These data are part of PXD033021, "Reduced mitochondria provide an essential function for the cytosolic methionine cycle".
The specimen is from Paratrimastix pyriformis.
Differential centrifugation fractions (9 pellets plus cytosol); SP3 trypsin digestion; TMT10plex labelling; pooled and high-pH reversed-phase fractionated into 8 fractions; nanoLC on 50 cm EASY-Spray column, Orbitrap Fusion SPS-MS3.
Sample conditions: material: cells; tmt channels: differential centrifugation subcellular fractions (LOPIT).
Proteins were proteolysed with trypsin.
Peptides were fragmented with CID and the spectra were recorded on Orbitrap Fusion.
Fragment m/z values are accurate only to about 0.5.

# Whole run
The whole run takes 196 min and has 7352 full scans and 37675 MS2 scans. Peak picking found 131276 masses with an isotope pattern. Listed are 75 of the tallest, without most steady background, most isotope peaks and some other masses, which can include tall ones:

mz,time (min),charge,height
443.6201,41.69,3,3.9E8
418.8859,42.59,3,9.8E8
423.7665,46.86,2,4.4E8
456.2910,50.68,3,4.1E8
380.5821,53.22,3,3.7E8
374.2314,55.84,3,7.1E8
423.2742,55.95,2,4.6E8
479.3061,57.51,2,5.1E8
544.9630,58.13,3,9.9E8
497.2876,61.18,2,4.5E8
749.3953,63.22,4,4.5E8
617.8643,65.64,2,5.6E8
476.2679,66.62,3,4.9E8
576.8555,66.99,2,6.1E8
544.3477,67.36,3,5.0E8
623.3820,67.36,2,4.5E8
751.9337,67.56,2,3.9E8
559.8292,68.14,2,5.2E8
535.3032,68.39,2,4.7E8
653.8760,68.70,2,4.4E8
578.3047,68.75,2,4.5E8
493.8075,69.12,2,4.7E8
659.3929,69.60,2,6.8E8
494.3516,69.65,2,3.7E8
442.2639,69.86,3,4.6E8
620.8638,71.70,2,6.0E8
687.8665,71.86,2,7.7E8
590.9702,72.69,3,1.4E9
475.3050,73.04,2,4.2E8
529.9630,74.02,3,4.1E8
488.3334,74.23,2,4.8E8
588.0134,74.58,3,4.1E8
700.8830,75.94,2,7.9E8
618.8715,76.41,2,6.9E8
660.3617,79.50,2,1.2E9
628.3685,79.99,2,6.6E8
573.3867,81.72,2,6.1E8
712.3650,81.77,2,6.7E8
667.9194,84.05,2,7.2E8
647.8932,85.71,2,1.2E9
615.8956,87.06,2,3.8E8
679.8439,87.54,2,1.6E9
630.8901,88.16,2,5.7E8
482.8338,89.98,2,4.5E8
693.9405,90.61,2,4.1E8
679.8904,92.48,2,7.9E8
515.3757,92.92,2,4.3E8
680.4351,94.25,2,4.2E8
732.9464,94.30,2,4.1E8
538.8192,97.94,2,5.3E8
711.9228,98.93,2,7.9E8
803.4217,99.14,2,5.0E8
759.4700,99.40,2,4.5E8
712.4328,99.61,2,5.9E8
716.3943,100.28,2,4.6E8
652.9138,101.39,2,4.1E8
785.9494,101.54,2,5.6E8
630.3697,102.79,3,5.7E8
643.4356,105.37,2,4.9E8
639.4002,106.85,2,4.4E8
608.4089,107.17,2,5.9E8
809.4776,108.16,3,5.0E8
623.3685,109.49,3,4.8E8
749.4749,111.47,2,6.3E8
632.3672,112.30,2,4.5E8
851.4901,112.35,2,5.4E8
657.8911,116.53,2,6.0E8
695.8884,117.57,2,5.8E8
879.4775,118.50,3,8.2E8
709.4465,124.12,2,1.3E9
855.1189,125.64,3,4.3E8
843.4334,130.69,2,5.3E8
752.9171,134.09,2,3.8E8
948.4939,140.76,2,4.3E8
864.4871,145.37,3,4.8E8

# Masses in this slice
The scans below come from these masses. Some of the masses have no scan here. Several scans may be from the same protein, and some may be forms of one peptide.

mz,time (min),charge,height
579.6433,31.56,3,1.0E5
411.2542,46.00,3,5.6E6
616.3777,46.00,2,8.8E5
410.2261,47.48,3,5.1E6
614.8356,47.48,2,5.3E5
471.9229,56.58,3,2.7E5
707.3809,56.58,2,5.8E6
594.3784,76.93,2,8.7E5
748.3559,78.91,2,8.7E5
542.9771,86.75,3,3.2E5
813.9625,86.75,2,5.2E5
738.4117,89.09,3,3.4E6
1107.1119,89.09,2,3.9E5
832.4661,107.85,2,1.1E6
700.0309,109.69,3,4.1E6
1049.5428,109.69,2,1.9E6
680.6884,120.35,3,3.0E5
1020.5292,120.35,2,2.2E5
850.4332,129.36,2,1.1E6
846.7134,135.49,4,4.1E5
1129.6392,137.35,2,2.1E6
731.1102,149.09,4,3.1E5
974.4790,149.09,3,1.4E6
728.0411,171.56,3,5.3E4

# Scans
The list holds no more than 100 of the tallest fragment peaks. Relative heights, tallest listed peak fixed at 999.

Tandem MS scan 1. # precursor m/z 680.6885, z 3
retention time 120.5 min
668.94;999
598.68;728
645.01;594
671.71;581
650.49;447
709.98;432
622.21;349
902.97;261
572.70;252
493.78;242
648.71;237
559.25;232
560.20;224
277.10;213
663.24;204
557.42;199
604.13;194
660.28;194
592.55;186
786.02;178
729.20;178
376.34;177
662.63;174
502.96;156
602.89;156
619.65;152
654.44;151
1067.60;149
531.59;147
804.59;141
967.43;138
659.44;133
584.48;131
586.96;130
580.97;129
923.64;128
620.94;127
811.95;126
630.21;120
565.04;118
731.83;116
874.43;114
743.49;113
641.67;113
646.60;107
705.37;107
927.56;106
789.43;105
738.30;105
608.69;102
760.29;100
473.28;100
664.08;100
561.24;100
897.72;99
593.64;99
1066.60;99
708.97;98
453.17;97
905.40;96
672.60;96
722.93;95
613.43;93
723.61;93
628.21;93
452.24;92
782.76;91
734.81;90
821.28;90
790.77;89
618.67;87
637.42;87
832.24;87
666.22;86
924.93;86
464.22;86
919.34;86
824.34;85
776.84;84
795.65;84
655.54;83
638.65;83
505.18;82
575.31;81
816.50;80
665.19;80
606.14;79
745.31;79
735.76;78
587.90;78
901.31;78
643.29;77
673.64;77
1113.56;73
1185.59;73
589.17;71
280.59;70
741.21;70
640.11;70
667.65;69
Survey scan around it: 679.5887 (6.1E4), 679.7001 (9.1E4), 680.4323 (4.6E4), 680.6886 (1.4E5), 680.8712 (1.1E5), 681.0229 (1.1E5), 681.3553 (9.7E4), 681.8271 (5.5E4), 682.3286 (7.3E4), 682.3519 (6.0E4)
Possible identities:
- (tmt)-TN(deam)GTTVSLISLTGTEC(cam)R, probability 85%
- other, probability 15%
Protein: RING-type E3 ubiquitin transferase (PAPYR_300, A0ABQ8UZ66)
Marked peaks: y3 at 464.22 | y4 at 565.04 | y5 at 622.21 | y10++ at 575.31 | y11++ at 618.67 | b5 at 705.37 | b9++ at 559.25 | b10++ at 602.89 | b12++ at 709.98 | b13++ at 738.30 | b11-H2O++ at 650.49 | b8++ or b3 at 502.96 | b4 or y5-H2O at 604.13 | b11++ or y12-H2O++ at 659.44

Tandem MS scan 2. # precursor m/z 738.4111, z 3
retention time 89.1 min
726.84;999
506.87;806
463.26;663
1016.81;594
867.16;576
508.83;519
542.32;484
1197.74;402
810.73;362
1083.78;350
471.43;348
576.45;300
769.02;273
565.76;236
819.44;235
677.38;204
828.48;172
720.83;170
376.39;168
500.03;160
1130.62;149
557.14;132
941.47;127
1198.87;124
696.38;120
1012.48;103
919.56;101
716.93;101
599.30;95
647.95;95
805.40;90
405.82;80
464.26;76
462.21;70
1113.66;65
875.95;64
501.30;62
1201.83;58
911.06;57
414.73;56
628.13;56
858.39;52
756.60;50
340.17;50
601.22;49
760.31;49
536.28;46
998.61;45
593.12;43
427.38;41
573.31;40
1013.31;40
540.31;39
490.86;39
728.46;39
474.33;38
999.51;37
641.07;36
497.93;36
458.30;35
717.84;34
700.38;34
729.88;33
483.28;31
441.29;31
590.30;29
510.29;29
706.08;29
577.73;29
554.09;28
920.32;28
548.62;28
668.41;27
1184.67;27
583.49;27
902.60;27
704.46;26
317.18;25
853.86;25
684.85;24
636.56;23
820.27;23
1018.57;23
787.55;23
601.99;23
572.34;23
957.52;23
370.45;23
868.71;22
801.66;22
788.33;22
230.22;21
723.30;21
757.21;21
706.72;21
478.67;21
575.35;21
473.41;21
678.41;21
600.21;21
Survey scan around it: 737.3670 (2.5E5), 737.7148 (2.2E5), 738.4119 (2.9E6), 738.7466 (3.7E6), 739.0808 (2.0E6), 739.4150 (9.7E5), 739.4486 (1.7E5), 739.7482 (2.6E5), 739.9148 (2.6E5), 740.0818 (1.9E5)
Possible identities:
- (tmt)-SPSPTELAANPNQTISK(tmt), probability 99%
Protein: VWFA domain-containing protein (PAPYR_2428, A0ABQ8UX80)
Marked peaks: y1 at 376.39 | y2 at 463.26 | y3 at 576.45 | y4 at 677.38 | y5 at 805.40 | y6 at 919.56 | y7 at 1016.81 | y7++ at 508.83 | y8 at 1130.62 | y8++ at 565.76 | y9 at 1201.83 | b1 at 317.18 | b3 at 501.30 | b6 at 828.48 | b7 at 941.47 | b7++ at 471.43 | b8 at 1012.48 | b8++ at 506.87 | b9 at 1083.78 | b9++ at 542.32 | b10 at 1197.74 | b10++ at 599.30 | b11++ at 647.95 | b13++ at 769.02 | b14++ at 819.44 | y5-H2O at 787.55 | y8-H2O++ at 557.14 | b14-H2O++ at 810.73 | b15-H2O++ at 867.16 | a3 at 473.41 | y2 isotope at 464.26 | y4 isotope at 678.41 | b8 isotope at 1013.31 | b10 isotope at 1198.87

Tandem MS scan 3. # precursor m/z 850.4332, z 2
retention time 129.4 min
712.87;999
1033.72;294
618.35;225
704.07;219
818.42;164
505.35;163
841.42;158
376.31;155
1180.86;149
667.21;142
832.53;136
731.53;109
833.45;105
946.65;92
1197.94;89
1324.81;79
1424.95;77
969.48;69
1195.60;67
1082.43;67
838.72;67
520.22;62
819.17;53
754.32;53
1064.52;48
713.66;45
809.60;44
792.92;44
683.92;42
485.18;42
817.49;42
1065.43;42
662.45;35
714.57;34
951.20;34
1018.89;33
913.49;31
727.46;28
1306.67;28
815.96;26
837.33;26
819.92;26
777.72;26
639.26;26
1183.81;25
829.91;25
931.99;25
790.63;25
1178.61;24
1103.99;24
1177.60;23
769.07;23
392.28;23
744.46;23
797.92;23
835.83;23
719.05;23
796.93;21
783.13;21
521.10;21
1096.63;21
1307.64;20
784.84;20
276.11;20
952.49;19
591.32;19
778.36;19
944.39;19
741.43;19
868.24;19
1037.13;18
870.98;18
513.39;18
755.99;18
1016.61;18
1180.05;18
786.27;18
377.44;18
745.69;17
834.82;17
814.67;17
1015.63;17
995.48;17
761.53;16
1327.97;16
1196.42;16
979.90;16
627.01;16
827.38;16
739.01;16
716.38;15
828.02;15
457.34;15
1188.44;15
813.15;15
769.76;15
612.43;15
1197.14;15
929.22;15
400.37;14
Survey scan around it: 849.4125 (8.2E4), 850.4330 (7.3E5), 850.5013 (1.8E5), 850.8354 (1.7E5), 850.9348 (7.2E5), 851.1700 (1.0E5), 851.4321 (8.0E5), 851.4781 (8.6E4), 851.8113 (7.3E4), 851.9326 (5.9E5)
Possible identities:
- DC(cam)PFFSNTLLEK(tmt), probability 99%
Protein: Template-activating factor I (PAPYR_10315, A0ABQ8U934)
Marked peaks: y1 at 376.31 | y2 at 505.35 | y3 at 618.35 | y4 at 731.53 | y5 at 832.53 | y6 at 946.65 | y7 at 1033.72 | y8 at 1180.86 | y10 at 1424.95 | y10++ at 712.87 | y11++ at 792.92 | b4 at 520.22 | b5 at 667.21 | b6 at 754.32 | b8 at 969.48 | b9 at 1082.43 | b10 at 1195.60 | b11 at 1324.81 | y10-H2O++ at 704.07 | b9-H2O at 1064.52 | b10-H2O at 1177.60 | b10-NH3 at 1178.61 | b11-H2O at 1306.67 | a5 at 639.26 | parent-H2O++ at 841.42 | y1 isotope at 377.44 | b4 isotope at 521.10 | b10 isotope at 1196.42

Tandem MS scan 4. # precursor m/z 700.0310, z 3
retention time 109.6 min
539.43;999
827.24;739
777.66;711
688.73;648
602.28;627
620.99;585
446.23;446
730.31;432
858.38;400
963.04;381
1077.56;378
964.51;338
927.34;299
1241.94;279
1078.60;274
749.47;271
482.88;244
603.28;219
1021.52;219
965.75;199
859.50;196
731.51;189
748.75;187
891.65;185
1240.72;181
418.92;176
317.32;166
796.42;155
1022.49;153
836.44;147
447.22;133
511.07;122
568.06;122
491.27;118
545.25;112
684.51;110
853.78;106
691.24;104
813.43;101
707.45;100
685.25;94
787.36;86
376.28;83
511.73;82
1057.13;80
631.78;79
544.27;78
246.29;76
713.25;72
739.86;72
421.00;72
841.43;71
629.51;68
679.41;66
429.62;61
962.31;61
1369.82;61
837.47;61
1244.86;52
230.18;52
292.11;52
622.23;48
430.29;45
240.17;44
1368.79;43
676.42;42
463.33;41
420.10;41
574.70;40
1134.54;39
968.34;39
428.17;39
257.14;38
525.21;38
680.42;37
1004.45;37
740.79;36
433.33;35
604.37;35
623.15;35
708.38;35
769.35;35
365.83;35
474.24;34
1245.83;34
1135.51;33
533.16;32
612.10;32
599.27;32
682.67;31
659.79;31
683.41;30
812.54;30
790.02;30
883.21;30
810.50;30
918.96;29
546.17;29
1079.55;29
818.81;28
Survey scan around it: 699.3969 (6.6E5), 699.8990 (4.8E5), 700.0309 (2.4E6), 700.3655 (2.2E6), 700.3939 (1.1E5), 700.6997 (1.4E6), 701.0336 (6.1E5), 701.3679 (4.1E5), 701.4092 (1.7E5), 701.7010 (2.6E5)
Possible identities:
- (tmt)-LSNYEQLYQQGVEAAR, probability 99%
Protein: RING-type E3 ubiquitin transferase (PAPYR_300, A0ABQ8UZ66)
Marked peaks: y2 at 246.29 | y3 at 317.32 | y4 at 446.23 | y5 at 545.25 | y6 at 602.28 | y7 at 730.31 | y8 at 858.38 | y8++ at 429.62 | y9 at 1021.52 | y9++ at 511.07 | y10 at 1134.54 | y10++ at 568.06 | y11++ at 631.78 | b2 at 430.29 | b3 at 544.27 | b4 at 707.45 | b5 at 836.44 | b5++ at 418.92 | b6 at 964.51 | b6++ at 482.88 | b7 at 1077.56 | b7++ at 539.43 | b8 at 1240.72 | b8++ at 620.99 | b9 at 1368.79 | b9++ at 685.25 | b10++ at 748.75 | b12++ at 827.24 | b13++ at 891.65 | b14++ at 927.34 | y4-H2O at 428.17 | y8-NH3 at 841.43 | y9-NH3 at 1004.45 | a4 at 679.41 | b11++ or y13++ at 777.66 | y4 isotope at 447.22 | y5 isotope at 546.17 | y6 isotope at 603.28 | b4 isotope at 708.38 | b5 isotope at 837.47 | y8 isotope at 859.50 | y9 isotope at 1022.49 | b7 isotope at 1078.60 | y10 isotope at 1135.51

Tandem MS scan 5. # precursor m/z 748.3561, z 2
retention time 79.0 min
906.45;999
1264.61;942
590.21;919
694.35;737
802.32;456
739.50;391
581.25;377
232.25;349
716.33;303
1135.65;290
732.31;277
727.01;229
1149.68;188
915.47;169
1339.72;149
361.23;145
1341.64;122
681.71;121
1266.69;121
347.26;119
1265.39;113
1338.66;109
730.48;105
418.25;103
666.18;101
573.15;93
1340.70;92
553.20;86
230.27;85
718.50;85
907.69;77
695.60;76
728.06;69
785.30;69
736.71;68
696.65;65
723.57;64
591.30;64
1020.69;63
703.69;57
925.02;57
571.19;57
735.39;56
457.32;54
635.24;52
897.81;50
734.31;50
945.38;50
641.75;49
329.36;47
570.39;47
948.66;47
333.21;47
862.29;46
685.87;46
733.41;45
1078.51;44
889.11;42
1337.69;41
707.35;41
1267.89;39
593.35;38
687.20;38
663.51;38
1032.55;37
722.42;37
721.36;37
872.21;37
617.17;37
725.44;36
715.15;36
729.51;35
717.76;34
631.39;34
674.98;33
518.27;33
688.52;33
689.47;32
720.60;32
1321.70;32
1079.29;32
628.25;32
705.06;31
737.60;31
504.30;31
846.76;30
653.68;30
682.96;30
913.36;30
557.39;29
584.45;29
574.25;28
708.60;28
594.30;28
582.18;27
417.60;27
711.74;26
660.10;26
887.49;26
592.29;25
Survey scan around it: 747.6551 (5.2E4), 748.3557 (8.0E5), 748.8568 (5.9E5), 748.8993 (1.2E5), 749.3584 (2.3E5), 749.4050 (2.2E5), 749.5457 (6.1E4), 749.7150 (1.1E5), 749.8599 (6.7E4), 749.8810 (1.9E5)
Possible identities:
- (tmt)-MGYLPDNEDGR, probability 99%
Protein: RING-type E3 ubiquitin transferase (PAPYR_300, A0ABQ8UZ66)
Marked peaks: y2 at 232.25 | y3 at 347.26 | y5 at 590.21 | y7 at 802.32 | y8 at 915.47 | y9 at 1078.51 | y10 at 1135.65 | b1 at 361.23 | b2 at 418.25 | b3 at 581.25 | b4 at 694.35 | b6 at 906.45 | b8 at 1149.68 | b9 at 1264.61 | b10 at 1321.70 | y6-H2O at 687.20 | y7-NH3 at 785.30 | a1 at 333.21 | a3 at 553.20 | parent-H2O++ at 739.50 | b3 isotope at 582.18 | y5 isotope at 591.30

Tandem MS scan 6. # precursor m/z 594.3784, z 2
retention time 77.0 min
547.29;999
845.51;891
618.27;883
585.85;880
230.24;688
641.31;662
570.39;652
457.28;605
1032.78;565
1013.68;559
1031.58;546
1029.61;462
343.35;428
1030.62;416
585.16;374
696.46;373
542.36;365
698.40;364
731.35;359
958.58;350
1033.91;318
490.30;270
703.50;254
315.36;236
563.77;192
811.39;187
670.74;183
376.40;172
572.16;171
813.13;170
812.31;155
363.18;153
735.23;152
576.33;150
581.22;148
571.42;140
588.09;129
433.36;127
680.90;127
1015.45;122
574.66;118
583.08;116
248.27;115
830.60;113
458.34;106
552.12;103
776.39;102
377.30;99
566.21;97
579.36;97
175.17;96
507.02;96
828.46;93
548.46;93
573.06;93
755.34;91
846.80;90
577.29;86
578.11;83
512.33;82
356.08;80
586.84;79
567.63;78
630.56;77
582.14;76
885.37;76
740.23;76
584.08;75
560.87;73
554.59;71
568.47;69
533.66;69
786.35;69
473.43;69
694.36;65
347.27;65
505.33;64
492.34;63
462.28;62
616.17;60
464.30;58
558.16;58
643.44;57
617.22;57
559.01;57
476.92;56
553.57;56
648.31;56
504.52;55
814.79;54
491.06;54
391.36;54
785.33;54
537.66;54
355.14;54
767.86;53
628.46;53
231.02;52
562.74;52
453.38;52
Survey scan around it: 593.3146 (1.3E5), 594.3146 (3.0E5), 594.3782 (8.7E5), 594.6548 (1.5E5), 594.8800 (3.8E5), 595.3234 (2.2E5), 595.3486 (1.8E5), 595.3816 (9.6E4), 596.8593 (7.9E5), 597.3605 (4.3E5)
Possible identities:
- (tmt)-LNLAGGGK(tmt), probability 99%
Protein: Leucine-rich repeat-containing protein 16 (PAPYR_6690, A0ABQ8UJY2)
Marked peaks: y2 at 433.36 | y3 at 490.30 | y4 at 547.29 | y5 at 618.27 | y6 at 731.35 | y7 at 845.51 | b1 at 343.35 | b2 at 457.28 | b3 at 570.39 | b4 at 641.31 | b5 at 698.40 | b6 at 755.34 | y7-NH3 at 828.46 | a1 at 315.36 | a3 at 542.36 | parent-H2O++ at 585.16 | b2 isotope at 458.34 | y4 isotope at 548.46 | b3 isotope at 571.42

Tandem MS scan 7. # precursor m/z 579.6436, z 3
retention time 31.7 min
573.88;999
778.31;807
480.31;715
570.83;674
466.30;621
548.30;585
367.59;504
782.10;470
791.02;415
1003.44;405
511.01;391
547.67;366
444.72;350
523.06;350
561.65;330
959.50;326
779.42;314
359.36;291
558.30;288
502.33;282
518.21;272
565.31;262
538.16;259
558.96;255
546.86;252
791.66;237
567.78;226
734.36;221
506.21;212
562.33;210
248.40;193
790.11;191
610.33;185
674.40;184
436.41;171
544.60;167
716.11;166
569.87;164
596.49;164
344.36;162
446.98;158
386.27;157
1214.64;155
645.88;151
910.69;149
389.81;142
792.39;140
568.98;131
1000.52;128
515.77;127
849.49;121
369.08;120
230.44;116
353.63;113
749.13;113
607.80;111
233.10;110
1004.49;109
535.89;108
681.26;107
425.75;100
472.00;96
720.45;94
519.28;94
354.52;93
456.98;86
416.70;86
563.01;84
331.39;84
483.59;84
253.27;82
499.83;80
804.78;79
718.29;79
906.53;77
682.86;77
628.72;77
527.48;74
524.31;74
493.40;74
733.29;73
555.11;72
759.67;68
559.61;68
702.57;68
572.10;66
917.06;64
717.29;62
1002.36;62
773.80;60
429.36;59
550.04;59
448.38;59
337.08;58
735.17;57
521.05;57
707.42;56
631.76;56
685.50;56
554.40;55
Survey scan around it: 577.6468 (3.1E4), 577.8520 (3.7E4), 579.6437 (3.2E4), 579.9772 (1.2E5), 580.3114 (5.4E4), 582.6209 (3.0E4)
Possible identities:
- (tmt)-RHPNPGAPYAGTNR, probability 99%
Protein: RING-type E3 ubiquitin transferase (PAPYR_300, A0ABQ8UZ66)
Marked peaks: y5 at 518.21 | y6 at 681.26 | y7 at 778.31 | y7++ at 389.81 | y8 at 849.49 | y9 at 906.53 | y10 at 1003.44 | y10++ at 502.33 | y12 at 1214.64 | y12++ at 607.80 | b1 at 386.27 | b4 at 734.36 | b4++ at 367.59 | b6++ at 444.72 | b7 at 959.50 | b7++ at 480.31 | b9++ at 610.33 | b10++ at 645.88 | b11++ at 674.40 | b13++ at 782.10 | y10-H2O++ at 493.40 | b2-NH3 at 506.21 | parent-H2O+++ at 573.88 | y5 isotope at 519.28 | b4 isotope at 735.17 | y7 isotope at 779.42 | y10 isotope at 1004.49

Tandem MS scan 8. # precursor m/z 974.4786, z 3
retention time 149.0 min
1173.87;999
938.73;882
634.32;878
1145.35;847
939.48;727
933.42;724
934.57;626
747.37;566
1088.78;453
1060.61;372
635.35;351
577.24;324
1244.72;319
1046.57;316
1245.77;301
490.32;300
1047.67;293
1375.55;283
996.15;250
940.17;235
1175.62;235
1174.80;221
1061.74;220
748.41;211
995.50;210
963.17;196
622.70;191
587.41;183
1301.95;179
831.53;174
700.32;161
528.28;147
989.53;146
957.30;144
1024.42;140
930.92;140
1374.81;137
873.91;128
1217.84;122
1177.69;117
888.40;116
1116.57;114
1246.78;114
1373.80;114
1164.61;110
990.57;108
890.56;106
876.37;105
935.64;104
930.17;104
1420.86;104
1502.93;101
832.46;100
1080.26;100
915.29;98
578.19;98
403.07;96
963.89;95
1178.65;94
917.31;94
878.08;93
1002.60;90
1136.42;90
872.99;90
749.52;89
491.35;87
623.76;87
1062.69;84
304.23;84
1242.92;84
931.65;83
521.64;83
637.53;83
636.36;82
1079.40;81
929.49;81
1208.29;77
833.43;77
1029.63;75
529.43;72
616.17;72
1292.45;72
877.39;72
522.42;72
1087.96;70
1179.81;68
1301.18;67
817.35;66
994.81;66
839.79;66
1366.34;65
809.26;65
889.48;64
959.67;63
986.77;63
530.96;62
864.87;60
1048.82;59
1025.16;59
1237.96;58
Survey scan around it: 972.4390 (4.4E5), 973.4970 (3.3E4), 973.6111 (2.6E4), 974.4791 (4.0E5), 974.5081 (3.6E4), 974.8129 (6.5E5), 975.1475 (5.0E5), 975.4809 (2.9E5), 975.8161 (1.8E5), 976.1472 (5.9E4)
Possible identities:
- (tmt)-NLAGDMGTALAEQDQMLGELGSSVER, probability 99%
Protein: Syntaxin 10 L homeolog (PAPYR_1045, A0ABQ8UV35)
Marked peaks: y2 at 304.23 | y3 at 403.07 | y4 at 490.32 | y5 at 577.24 | y6 at 634.32 | y7 at 747.37 | y8 at 876.37 | y9 at 933.42 | y10 at 1046.57 | y11 at 1177.69 | y13 at 1420.86 | y15++ at 839.79 | y17++ at 931.65 | b3 at 528.28 | b5 at 700.32 | b6 at 831.53 | b7 at 888.40 | b8 at 989.53 | b9 at 1060.61 | b11 at 1244.72 | b12 at 1373.80 | b15++ at 872.99 | b16++ at 938.73 | b19++ at 1087.96 | y6-H2O at 616.17 | y10-NH3 at 1029.63 | b16-H2O++ at 929.49 | y4 isotope at 491.35 | y5 isotope at 578.19 | y6 isotope at 635.35 | y7 isotope at 748.41 | b6 isotope at 832.46 | y8 isotope at 877.39 | b7 isotope at 889.48 | b8 isotope at 990.57 | b9 isotope at 1061.74 | y11 isotope at 1178.65 | b11 isotope at 1245.77

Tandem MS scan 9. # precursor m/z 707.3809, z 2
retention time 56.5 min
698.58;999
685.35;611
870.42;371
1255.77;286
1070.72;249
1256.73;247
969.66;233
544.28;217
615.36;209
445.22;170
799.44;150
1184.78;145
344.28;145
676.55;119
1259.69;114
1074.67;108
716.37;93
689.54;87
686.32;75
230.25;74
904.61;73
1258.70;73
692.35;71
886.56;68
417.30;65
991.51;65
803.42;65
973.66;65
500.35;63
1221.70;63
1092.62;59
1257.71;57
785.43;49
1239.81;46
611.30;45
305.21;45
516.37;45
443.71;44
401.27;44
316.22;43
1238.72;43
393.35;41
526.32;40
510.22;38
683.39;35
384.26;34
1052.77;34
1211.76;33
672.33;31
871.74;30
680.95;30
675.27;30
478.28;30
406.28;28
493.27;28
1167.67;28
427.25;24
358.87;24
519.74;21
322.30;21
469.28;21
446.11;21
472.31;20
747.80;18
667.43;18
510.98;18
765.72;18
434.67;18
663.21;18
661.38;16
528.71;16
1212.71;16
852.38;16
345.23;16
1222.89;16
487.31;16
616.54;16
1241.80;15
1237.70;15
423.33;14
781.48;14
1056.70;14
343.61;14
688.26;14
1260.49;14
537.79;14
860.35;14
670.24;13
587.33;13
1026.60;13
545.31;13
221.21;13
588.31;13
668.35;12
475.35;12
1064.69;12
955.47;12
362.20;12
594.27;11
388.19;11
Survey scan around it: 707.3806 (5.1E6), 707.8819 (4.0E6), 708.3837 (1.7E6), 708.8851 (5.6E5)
Possible identities:
- (tmt)-NTVATSTSTFR, probability 99%
Protein: VWFA domain-containing protein (PAPYR_2428, A0ABQ8UX80)
Marked peaks: y2 at 322.30 | y4 at 510.22 | y5 at 611.30 | y7 at 799.44 | y8 at 870.42 | y9 at 969.66 | y10 at 1070.72 | b1 at 344.28 | b2 at 445.22 | b3 at 544.28 | b4 at 615.36 | b5 at 716.37 | b6 at 803.42 | b7 at 904.61 | b8 at 991.51 | b9 at 1092.62 | b10 at 1239.81 | y2-NH3 at 305.21 | y3-NH3 at 406.28 | y4-NH3 at 493.27 | b2-H2O at 427.25 | b3-H2O at 526.32 | b6-H2O at 785.43 | b7-H2O at 886.56 | b8-H2O at 973.66 | b9-H2O at 1074.67 | b10-H2O at 1221.70 | a1 at 316.22 | a2 at 417.30 | a3 at 516.37 | parent-H2O++ at 698.58 | b2 isotope at 446.11 | b3 isotope at 545.31 | b4 isotope at 616.54 | b10-H2O isotope at 1222.89

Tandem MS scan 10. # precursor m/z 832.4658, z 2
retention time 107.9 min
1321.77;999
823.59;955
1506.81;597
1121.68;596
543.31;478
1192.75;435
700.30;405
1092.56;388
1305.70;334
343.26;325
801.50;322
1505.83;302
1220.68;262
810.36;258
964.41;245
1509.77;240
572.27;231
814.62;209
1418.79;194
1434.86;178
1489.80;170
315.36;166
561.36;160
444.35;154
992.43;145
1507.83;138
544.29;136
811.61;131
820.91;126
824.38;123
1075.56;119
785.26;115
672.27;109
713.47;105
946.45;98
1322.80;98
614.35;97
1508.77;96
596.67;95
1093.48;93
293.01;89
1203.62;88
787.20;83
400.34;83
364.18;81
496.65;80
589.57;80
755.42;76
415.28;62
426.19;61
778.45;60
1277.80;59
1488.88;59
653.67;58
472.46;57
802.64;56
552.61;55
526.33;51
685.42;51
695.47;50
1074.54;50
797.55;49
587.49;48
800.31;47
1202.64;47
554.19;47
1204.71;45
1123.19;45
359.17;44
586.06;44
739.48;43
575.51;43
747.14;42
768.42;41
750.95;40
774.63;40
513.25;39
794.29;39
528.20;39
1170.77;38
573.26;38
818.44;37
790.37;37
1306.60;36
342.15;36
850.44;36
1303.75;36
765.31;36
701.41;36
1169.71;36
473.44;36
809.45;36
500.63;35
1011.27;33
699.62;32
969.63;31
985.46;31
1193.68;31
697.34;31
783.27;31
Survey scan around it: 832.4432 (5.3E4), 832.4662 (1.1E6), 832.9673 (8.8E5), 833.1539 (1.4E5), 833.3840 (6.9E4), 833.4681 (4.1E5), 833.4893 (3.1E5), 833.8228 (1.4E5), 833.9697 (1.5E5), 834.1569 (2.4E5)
Possible identities:
- (tmt)-LTQQEYEALLAR, probability 99%
Protein: Uncharacterized protein (PAPYR_2214, A0ABQ8URX1)
Marked peaks: y3 at 359.17 | y4 at 472.46 | y5 at 543.31 | y6 at 672.27 | y8 at 964.41 | y9 at 1092.56 | y10 at 1220.68 | y11 at 1321.77 | b1 at 343.26 | b2 at 444.35 | b3 at 572.27 | b4 at 700.30 | b6 at 992.43 | b7 at 1121.68 | b8 at 1192.75 | b9 at 1305.70 | b10 at 1418.79 | b11 at 1489.80 | y3-NH3 at 342.15 | y5-NH3 at 526.33 | y7-NH3 at 818.44 | y8-H2O at 946.45 | y9-H2O at 1074.54 | y9-NH3 at 1075.56 | y10-H2O at 1202.64 | y10-NH3 at 1203.62 | y11-H2O at 1303.75 | b2-H2O at 426.19 | a1 at 315.36 | a5 at 801.50 | parent-H2O++ at 823.59 | b3 isotope at 573.26 | b4 isotope at 701.41 | y9 isotope at 1093.48 | b8 isotope at 1193.68 | y10-NH3 isotope at 1204.71 | b9 isotope at 1306.60 | y11 isotope at 1322.80

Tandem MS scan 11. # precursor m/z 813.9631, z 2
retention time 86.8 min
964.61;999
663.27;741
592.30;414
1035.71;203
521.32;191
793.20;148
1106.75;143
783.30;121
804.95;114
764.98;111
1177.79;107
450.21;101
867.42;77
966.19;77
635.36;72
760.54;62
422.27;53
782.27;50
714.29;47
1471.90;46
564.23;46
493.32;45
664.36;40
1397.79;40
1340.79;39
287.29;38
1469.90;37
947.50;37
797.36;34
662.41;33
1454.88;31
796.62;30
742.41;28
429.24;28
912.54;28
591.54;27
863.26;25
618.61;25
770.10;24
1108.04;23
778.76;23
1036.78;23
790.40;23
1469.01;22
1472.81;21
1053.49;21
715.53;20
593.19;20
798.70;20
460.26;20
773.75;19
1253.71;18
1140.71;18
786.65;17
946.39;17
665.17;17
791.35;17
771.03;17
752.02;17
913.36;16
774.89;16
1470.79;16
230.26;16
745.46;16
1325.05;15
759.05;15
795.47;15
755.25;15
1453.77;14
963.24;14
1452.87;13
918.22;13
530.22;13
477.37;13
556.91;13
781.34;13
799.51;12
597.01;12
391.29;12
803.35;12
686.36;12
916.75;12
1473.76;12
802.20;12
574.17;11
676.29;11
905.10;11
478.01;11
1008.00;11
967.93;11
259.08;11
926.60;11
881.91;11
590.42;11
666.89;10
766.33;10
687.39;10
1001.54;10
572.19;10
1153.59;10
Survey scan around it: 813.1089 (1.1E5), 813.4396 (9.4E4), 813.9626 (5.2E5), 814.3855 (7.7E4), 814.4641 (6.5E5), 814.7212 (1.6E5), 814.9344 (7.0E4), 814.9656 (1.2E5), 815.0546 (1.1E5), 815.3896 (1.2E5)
Possible identities:
- (tmt)-GYAAAPPPVSLAQR, probability 99%
Protein: Uncharacterized protein (PAPYR_4926, A0ABQ8UK01)
Marked peaks: y8 at 867.42 | y9 at 964.61 | y10 at 1035.71 | y11 at 1106.75 | y12 at 1177.79 | y13 at 1340.79 | b1 at 287.29 | b2 at 450.21 | b3 at 521.32 | b4 at 592.30 | b5 at 663.27 | b6 at 760.54 | b9 at 1053.49 | y9-NH3 at 947.50 | b6-H2O at 742.41 | a2 at 422.27 | a3 at 493.32 | a5 at 635.36 | parent-H2O++ at 804.95 | b4 isotope at 593.19 | b5 isotope at 664.36 | y10 isotope at 1036.78

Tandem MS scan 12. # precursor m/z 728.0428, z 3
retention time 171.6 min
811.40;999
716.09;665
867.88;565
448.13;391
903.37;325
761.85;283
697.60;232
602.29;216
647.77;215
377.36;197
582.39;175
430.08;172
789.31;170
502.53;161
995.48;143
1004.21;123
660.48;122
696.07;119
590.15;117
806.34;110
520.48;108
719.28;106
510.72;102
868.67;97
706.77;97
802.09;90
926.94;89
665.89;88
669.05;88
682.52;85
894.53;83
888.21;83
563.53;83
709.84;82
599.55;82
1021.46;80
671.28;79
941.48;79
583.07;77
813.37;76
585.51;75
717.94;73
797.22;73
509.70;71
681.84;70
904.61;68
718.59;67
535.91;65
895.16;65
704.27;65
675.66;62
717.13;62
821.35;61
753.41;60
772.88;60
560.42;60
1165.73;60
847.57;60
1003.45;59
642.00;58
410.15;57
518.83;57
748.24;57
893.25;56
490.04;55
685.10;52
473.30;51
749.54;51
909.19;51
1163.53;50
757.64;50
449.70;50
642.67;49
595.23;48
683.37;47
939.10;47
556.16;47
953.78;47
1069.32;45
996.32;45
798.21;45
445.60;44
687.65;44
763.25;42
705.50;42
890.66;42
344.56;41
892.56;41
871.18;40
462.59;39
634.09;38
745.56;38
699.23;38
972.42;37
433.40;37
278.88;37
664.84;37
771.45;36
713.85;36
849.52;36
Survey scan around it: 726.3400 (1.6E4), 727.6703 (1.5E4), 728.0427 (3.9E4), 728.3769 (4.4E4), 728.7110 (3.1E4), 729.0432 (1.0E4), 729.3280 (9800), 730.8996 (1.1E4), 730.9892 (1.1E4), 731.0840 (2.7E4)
Possible identities:
- (tmt)-LETMDALC(cam)MVEVLATTR, probability 90%
Protein: Leucine-rich repeat-containing protein 16 (PAPYR_6690, A0ABQ8UJY2)
Marked peaks: y3 at 377.36 | y4 at 448.13 | y6 at 660.48 | y7 at 789.31 | y9++ at 510.72 | y10++ at 590.15 | y12++ at 682.52 | b4 at 704.27 | b7 at 1003.45 | b8 at 1163.53 | b8++ at 582.39 | b9++ at 647.77 | b10++ at 697.60 | b11++ at 761.85 | b12++ at 811.40 | b13++ at 867.88 | b14++ at 903.37 | y7-H2O at 771.45 | b14-H2O++ at 894.53 | b16-H2O++ at 995.48

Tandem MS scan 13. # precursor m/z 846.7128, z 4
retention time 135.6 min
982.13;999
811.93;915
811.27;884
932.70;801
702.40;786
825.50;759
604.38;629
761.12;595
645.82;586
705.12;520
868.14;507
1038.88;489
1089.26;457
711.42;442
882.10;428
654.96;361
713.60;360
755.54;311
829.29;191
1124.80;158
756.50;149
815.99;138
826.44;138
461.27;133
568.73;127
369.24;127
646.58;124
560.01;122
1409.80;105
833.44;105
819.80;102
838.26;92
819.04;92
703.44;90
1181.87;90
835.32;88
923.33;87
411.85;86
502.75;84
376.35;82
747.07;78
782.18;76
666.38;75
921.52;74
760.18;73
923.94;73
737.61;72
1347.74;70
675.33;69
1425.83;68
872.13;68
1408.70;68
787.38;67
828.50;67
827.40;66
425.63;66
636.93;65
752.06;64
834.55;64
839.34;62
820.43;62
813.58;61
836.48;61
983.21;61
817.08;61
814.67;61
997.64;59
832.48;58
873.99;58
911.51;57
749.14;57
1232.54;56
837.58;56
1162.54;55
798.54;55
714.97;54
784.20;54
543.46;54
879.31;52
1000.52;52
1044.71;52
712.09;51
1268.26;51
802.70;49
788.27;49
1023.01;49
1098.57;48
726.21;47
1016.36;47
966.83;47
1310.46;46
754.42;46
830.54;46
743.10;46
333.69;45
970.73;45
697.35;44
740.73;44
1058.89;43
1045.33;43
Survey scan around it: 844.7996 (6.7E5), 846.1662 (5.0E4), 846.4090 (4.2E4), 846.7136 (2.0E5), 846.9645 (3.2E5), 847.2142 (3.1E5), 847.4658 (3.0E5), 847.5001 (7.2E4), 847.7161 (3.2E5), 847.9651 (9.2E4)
Possible identities:
- (tmt)-ALHDAIATNATLVELPVPTQDIQAAFHAAR, probability 90%
Protein: Leucine-rich repeat-containing protein 16 (PAPYR_6690, A0ABQ8UJY2)
Marked peaks: y13 at 1425.83 | y13++ at 713.60 | y15++ at 811.27 | y16++ at 868.14 | y17++ at 932.70 | y18++ at 982.13 | y19++ at 1038.88 | y20++ at 1089.26 | y21++ at 1124.80 | y22++ at 1181.87 | b4 at 666.38 | b5 at 737.61 | b5++ at 369.24 | b7 at 921.52 | b7++ at 461.27 | b9++ at 568.73 | b10++ at 604.38 | b11++ at 654.96 | b12++ at 711.42 | b13++ at 761.12 | b14++ at 825.50 | b15++ at 882.10 | b6-H2O at 832.48 | b9-H2O++ at 560.01

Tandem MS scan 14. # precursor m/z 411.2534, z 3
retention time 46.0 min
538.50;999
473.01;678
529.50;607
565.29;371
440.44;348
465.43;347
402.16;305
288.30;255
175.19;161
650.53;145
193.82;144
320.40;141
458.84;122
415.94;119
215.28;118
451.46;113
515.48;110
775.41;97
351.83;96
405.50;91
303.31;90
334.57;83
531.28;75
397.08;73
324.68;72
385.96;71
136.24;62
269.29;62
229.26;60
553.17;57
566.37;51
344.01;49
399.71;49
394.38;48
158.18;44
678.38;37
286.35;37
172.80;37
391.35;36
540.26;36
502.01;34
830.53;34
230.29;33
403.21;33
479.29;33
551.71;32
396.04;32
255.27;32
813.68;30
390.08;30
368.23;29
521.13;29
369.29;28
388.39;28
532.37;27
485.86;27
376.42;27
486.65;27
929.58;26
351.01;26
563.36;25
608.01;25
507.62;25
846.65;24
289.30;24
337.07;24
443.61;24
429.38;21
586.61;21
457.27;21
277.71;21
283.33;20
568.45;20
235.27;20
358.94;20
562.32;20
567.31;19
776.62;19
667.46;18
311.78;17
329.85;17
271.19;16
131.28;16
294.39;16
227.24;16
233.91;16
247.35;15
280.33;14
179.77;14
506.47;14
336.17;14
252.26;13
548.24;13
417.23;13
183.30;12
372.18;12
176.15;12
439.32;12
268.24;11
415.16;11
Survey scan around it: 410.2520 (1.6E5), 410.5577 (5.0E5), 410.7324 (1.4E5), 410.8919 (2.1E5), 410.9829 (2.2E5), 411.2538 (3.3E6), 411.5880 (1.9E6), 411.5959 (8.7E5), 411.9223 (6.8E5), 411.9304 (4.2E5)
Possible identities:
- (tmt)-RAPLYVQR, probability 99%
Protein: Template-activating factor I (PAPYR_10315, A0ABQ8U934)
Marked peaks: y1 at 175.19 | y2 at 303.31 | y3 at 402.16 | y4 at 565.29 | y4++ at 283.33 | y5 at 678.38 | y6 at 775.41 | y6++ at 388.39 | b1++ at 193.82 | b2 at 457.27 | b4++ at 334.57 | b5 at 830.53 | b5++ at 415.94 | b6 at 929.58 | b6++ at 465.43 | b7++ at 529.50 | a2 at 429.38 | parent-H2O+++ at 405.50 | y3 isotope at 403.21 | y4 isotope at 566.37

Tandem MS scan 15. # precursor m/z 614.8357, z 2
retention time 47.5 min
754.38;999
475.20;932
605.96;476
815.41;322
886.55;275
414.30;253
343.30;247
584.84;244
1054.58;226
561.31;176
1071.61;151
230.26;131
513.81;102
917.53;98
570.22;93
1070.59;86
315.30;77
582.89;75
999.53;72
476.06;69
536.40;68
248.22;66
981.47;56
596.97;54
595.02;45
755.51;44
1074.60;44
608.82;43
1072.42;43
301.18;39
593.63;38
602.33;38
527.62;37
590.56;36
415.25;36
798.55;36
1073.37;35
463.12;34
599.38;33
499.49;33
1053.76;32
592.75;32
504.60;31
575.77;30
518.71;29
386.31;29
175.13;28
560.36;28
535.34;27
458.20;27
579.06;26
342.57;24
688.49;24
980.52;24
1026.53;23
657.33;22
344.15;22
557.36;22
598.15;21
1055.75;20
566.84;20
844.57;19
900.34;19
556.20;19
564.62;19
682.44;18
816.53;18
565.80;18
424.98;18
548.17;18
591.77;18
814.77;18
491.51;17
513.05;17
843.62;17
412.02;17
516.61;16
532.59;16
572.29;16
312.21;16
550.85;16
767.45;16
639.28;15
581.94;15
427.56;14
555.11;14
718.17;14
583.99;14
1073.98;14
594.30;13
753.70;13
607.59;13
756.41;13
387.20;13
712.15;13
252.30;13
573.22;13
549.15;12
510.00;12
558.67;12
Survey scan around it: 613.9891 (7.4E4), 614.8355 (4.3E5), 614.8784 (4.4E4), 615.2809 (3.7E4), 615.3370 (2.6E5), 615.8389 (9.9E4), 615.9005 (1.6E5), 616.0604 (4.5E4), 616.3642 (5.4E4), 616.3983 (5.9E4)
Possible identities:
- (tmt)-LAPQDYHR, probability 99%
Protein: Phosphatidylserine decarboxylase (PAPYR_10208, A0ABQ8U6L2)
Marked peaks: y1 at 175.13 | y3 at 475.20 | y6 at 815.41 | y7 at 886.55 | b1 at 343.30 | b2 at 414.30 | b5 at 754.38 | b6 at 917.53 | b7 at 1054.58 | y3-NH3 at 458.20 | a1 at 315.30 | a2 at 386.31 | parent-H2O++ at 605.96 | b2 isotope at 415.25 | y3 isotope at 476.06 | b5 isotope at 755.51 | y6 isotope at 816.53 | b7 isotope at 1055.75

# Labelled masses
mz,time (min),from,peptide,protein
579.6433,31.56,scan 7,(tmt)-RHPNPGAPYAGTNR,RING-type E3 ubiquitin transferase (A0ABQ8UZ66)
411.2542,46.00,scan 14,(tmt)-RAPLYVQR,Template-activating factor I (A0ABQ8U934)
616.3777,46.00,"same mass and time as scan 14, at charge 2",(tmt)-RAPLYVQR,Template-activating factor I (A0ABQ8U934)
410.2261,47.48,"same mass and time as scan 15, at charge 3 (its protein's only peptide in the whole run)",(tmt)-LAPQDYHR,Phosphatidylserine decarboxylase (A0ABQ8U6L2) (rests on one peptide)
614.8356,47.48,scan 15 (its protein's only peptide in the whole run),(tmt)-LAPQDYHR,Phosphatidylserine decarboxylase (A0ABQ8U6L2) (rests on one peptide)
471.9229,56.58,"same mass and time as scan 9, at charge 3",(tmt)-NTVATSTSTFR,VWFA domain-containing protein (A0ABQ8UX80)
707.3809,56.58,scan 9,(tmt)-NTVATSTSTFR,VWFA domain-containing protein (A0ABQ8UX80)
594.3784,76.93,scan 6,(tmt)-LNLAGGGK(tmt),Leucine-rich repeat-containing protein 16 (A0ABQ8UJY2)
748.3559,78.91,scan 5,(tmt)-MGYLPDNEDGR,RING-type E3 ubiquitin transferase (A0ABQ8UZ66)
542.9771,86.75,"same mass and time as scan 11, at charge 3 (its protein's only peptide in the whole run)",(tmt)-GYAAAPPPVSLAQR,Uncharacterized protein (A0ABQ8UK01) (rests on one peptide)
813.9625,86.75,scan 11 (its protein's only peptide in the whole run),(tmt)-GYAAAPPPVSLAQR,Uncharacterized protein (A0ABQ8UK01) (rests on one peptide)
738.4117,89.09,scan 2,(tmt)-SPSPTELAANPNQTISK(tmt),VWFA domain-containing protein (A0ABQ8UX80)
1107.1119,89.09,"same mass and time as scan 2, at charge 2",(tmt)-SPSPTELAANPNQTISK(tmt),VWFA domain-containing protein (A0ABQ8UX80)
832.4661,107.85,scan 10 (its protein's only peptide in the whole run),(tmt)-LTQQEYEALLAR,Uncharacterized protein (A0ABQ8URX1) (rests on one peptide)
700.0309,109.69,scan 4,(tmt)-LSNYEQLYQQGVEAAR,RING-type E3 ubiquitin transferase (A0ABQ8UZ66)
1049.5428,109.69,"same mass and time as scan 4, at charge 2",(tmt)-LSNYEQLYQQGVEAAR,RING-type E3 ubiquitin transferase (A0ABQ8UZ66)
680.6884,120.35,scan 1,(tmt)-TN(deam)GTTVSLISLTGTEC(cam)R,RING-type E3 ubiquitin transferase (A0ABQ8UZ66)
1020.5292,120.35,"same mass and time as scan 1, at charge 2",(tmt)-TN(deam)GTTVSLISLTGTEC(cam)R,RING-type E3 ubiquitin transferase (A0ABQ8UZ66)
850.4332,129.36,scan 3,DC(cam)PFFSNTLLEK(tmt),Template-activating factor I (A0ABQ8U934)
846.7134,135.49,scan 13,(tmt)-ALHDAIATNATLVELPVPTQDIQAAFHAAR,Leucine-rich repeat-containing protein 16 (A0ABQ8UJY2)
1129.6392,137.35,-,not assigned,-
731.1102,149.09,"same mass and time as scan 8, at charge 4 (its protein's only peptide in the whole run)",(tmt)-NLAGDMGTALAEQDQMLGELGSSVER,Syntaxin 10 L homeolog (A0ABQ8UV35) (rests on one peptide)
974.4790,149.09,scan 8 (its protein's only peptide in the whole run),(tmt)-NLAGDMGTALAEQDQMLGELGSSVER,Syntaxin 10 L homeolog (A0ABQ8UV35) (rests on one peptide)
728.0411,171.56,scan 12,(tmt)-LETMDALC(cam)MVEVLATTR,Leucine-rich repeat-containing protein 16 (A0ABQ8UJY2)

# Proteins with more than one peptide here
- Scans 1, 4, 5 and 7: 4 peptides of RING-type E3 ubiquitin transferase (PAPYR_300, A0ABQ8UZ66). These scans cover residues 177-201, 621-636 and 726-742 of its 1088 residues.
- Scans 2 and 9: 2 peptides of VWFA domain-containing protein (PAPYR_2428, A0ABQ8UX80). These scans cover residues 197-207 and 330-346 of its 404 residues.
- Scans 3 and 14: 2 peptides of Template-activating factor I (PAPYR_10315, A0ABQ8U934). These scans cover residues 57-64 and 122-133 of its 255 residues.
- Scans 6, 12 and 13: 3 peptides of Leucine-rich repeat-containing protein 16 (PAPYR_6690, A0ABQ8UJY2). These scans cover residues 397-413, 533-540 and 606-635 of its 839 residues.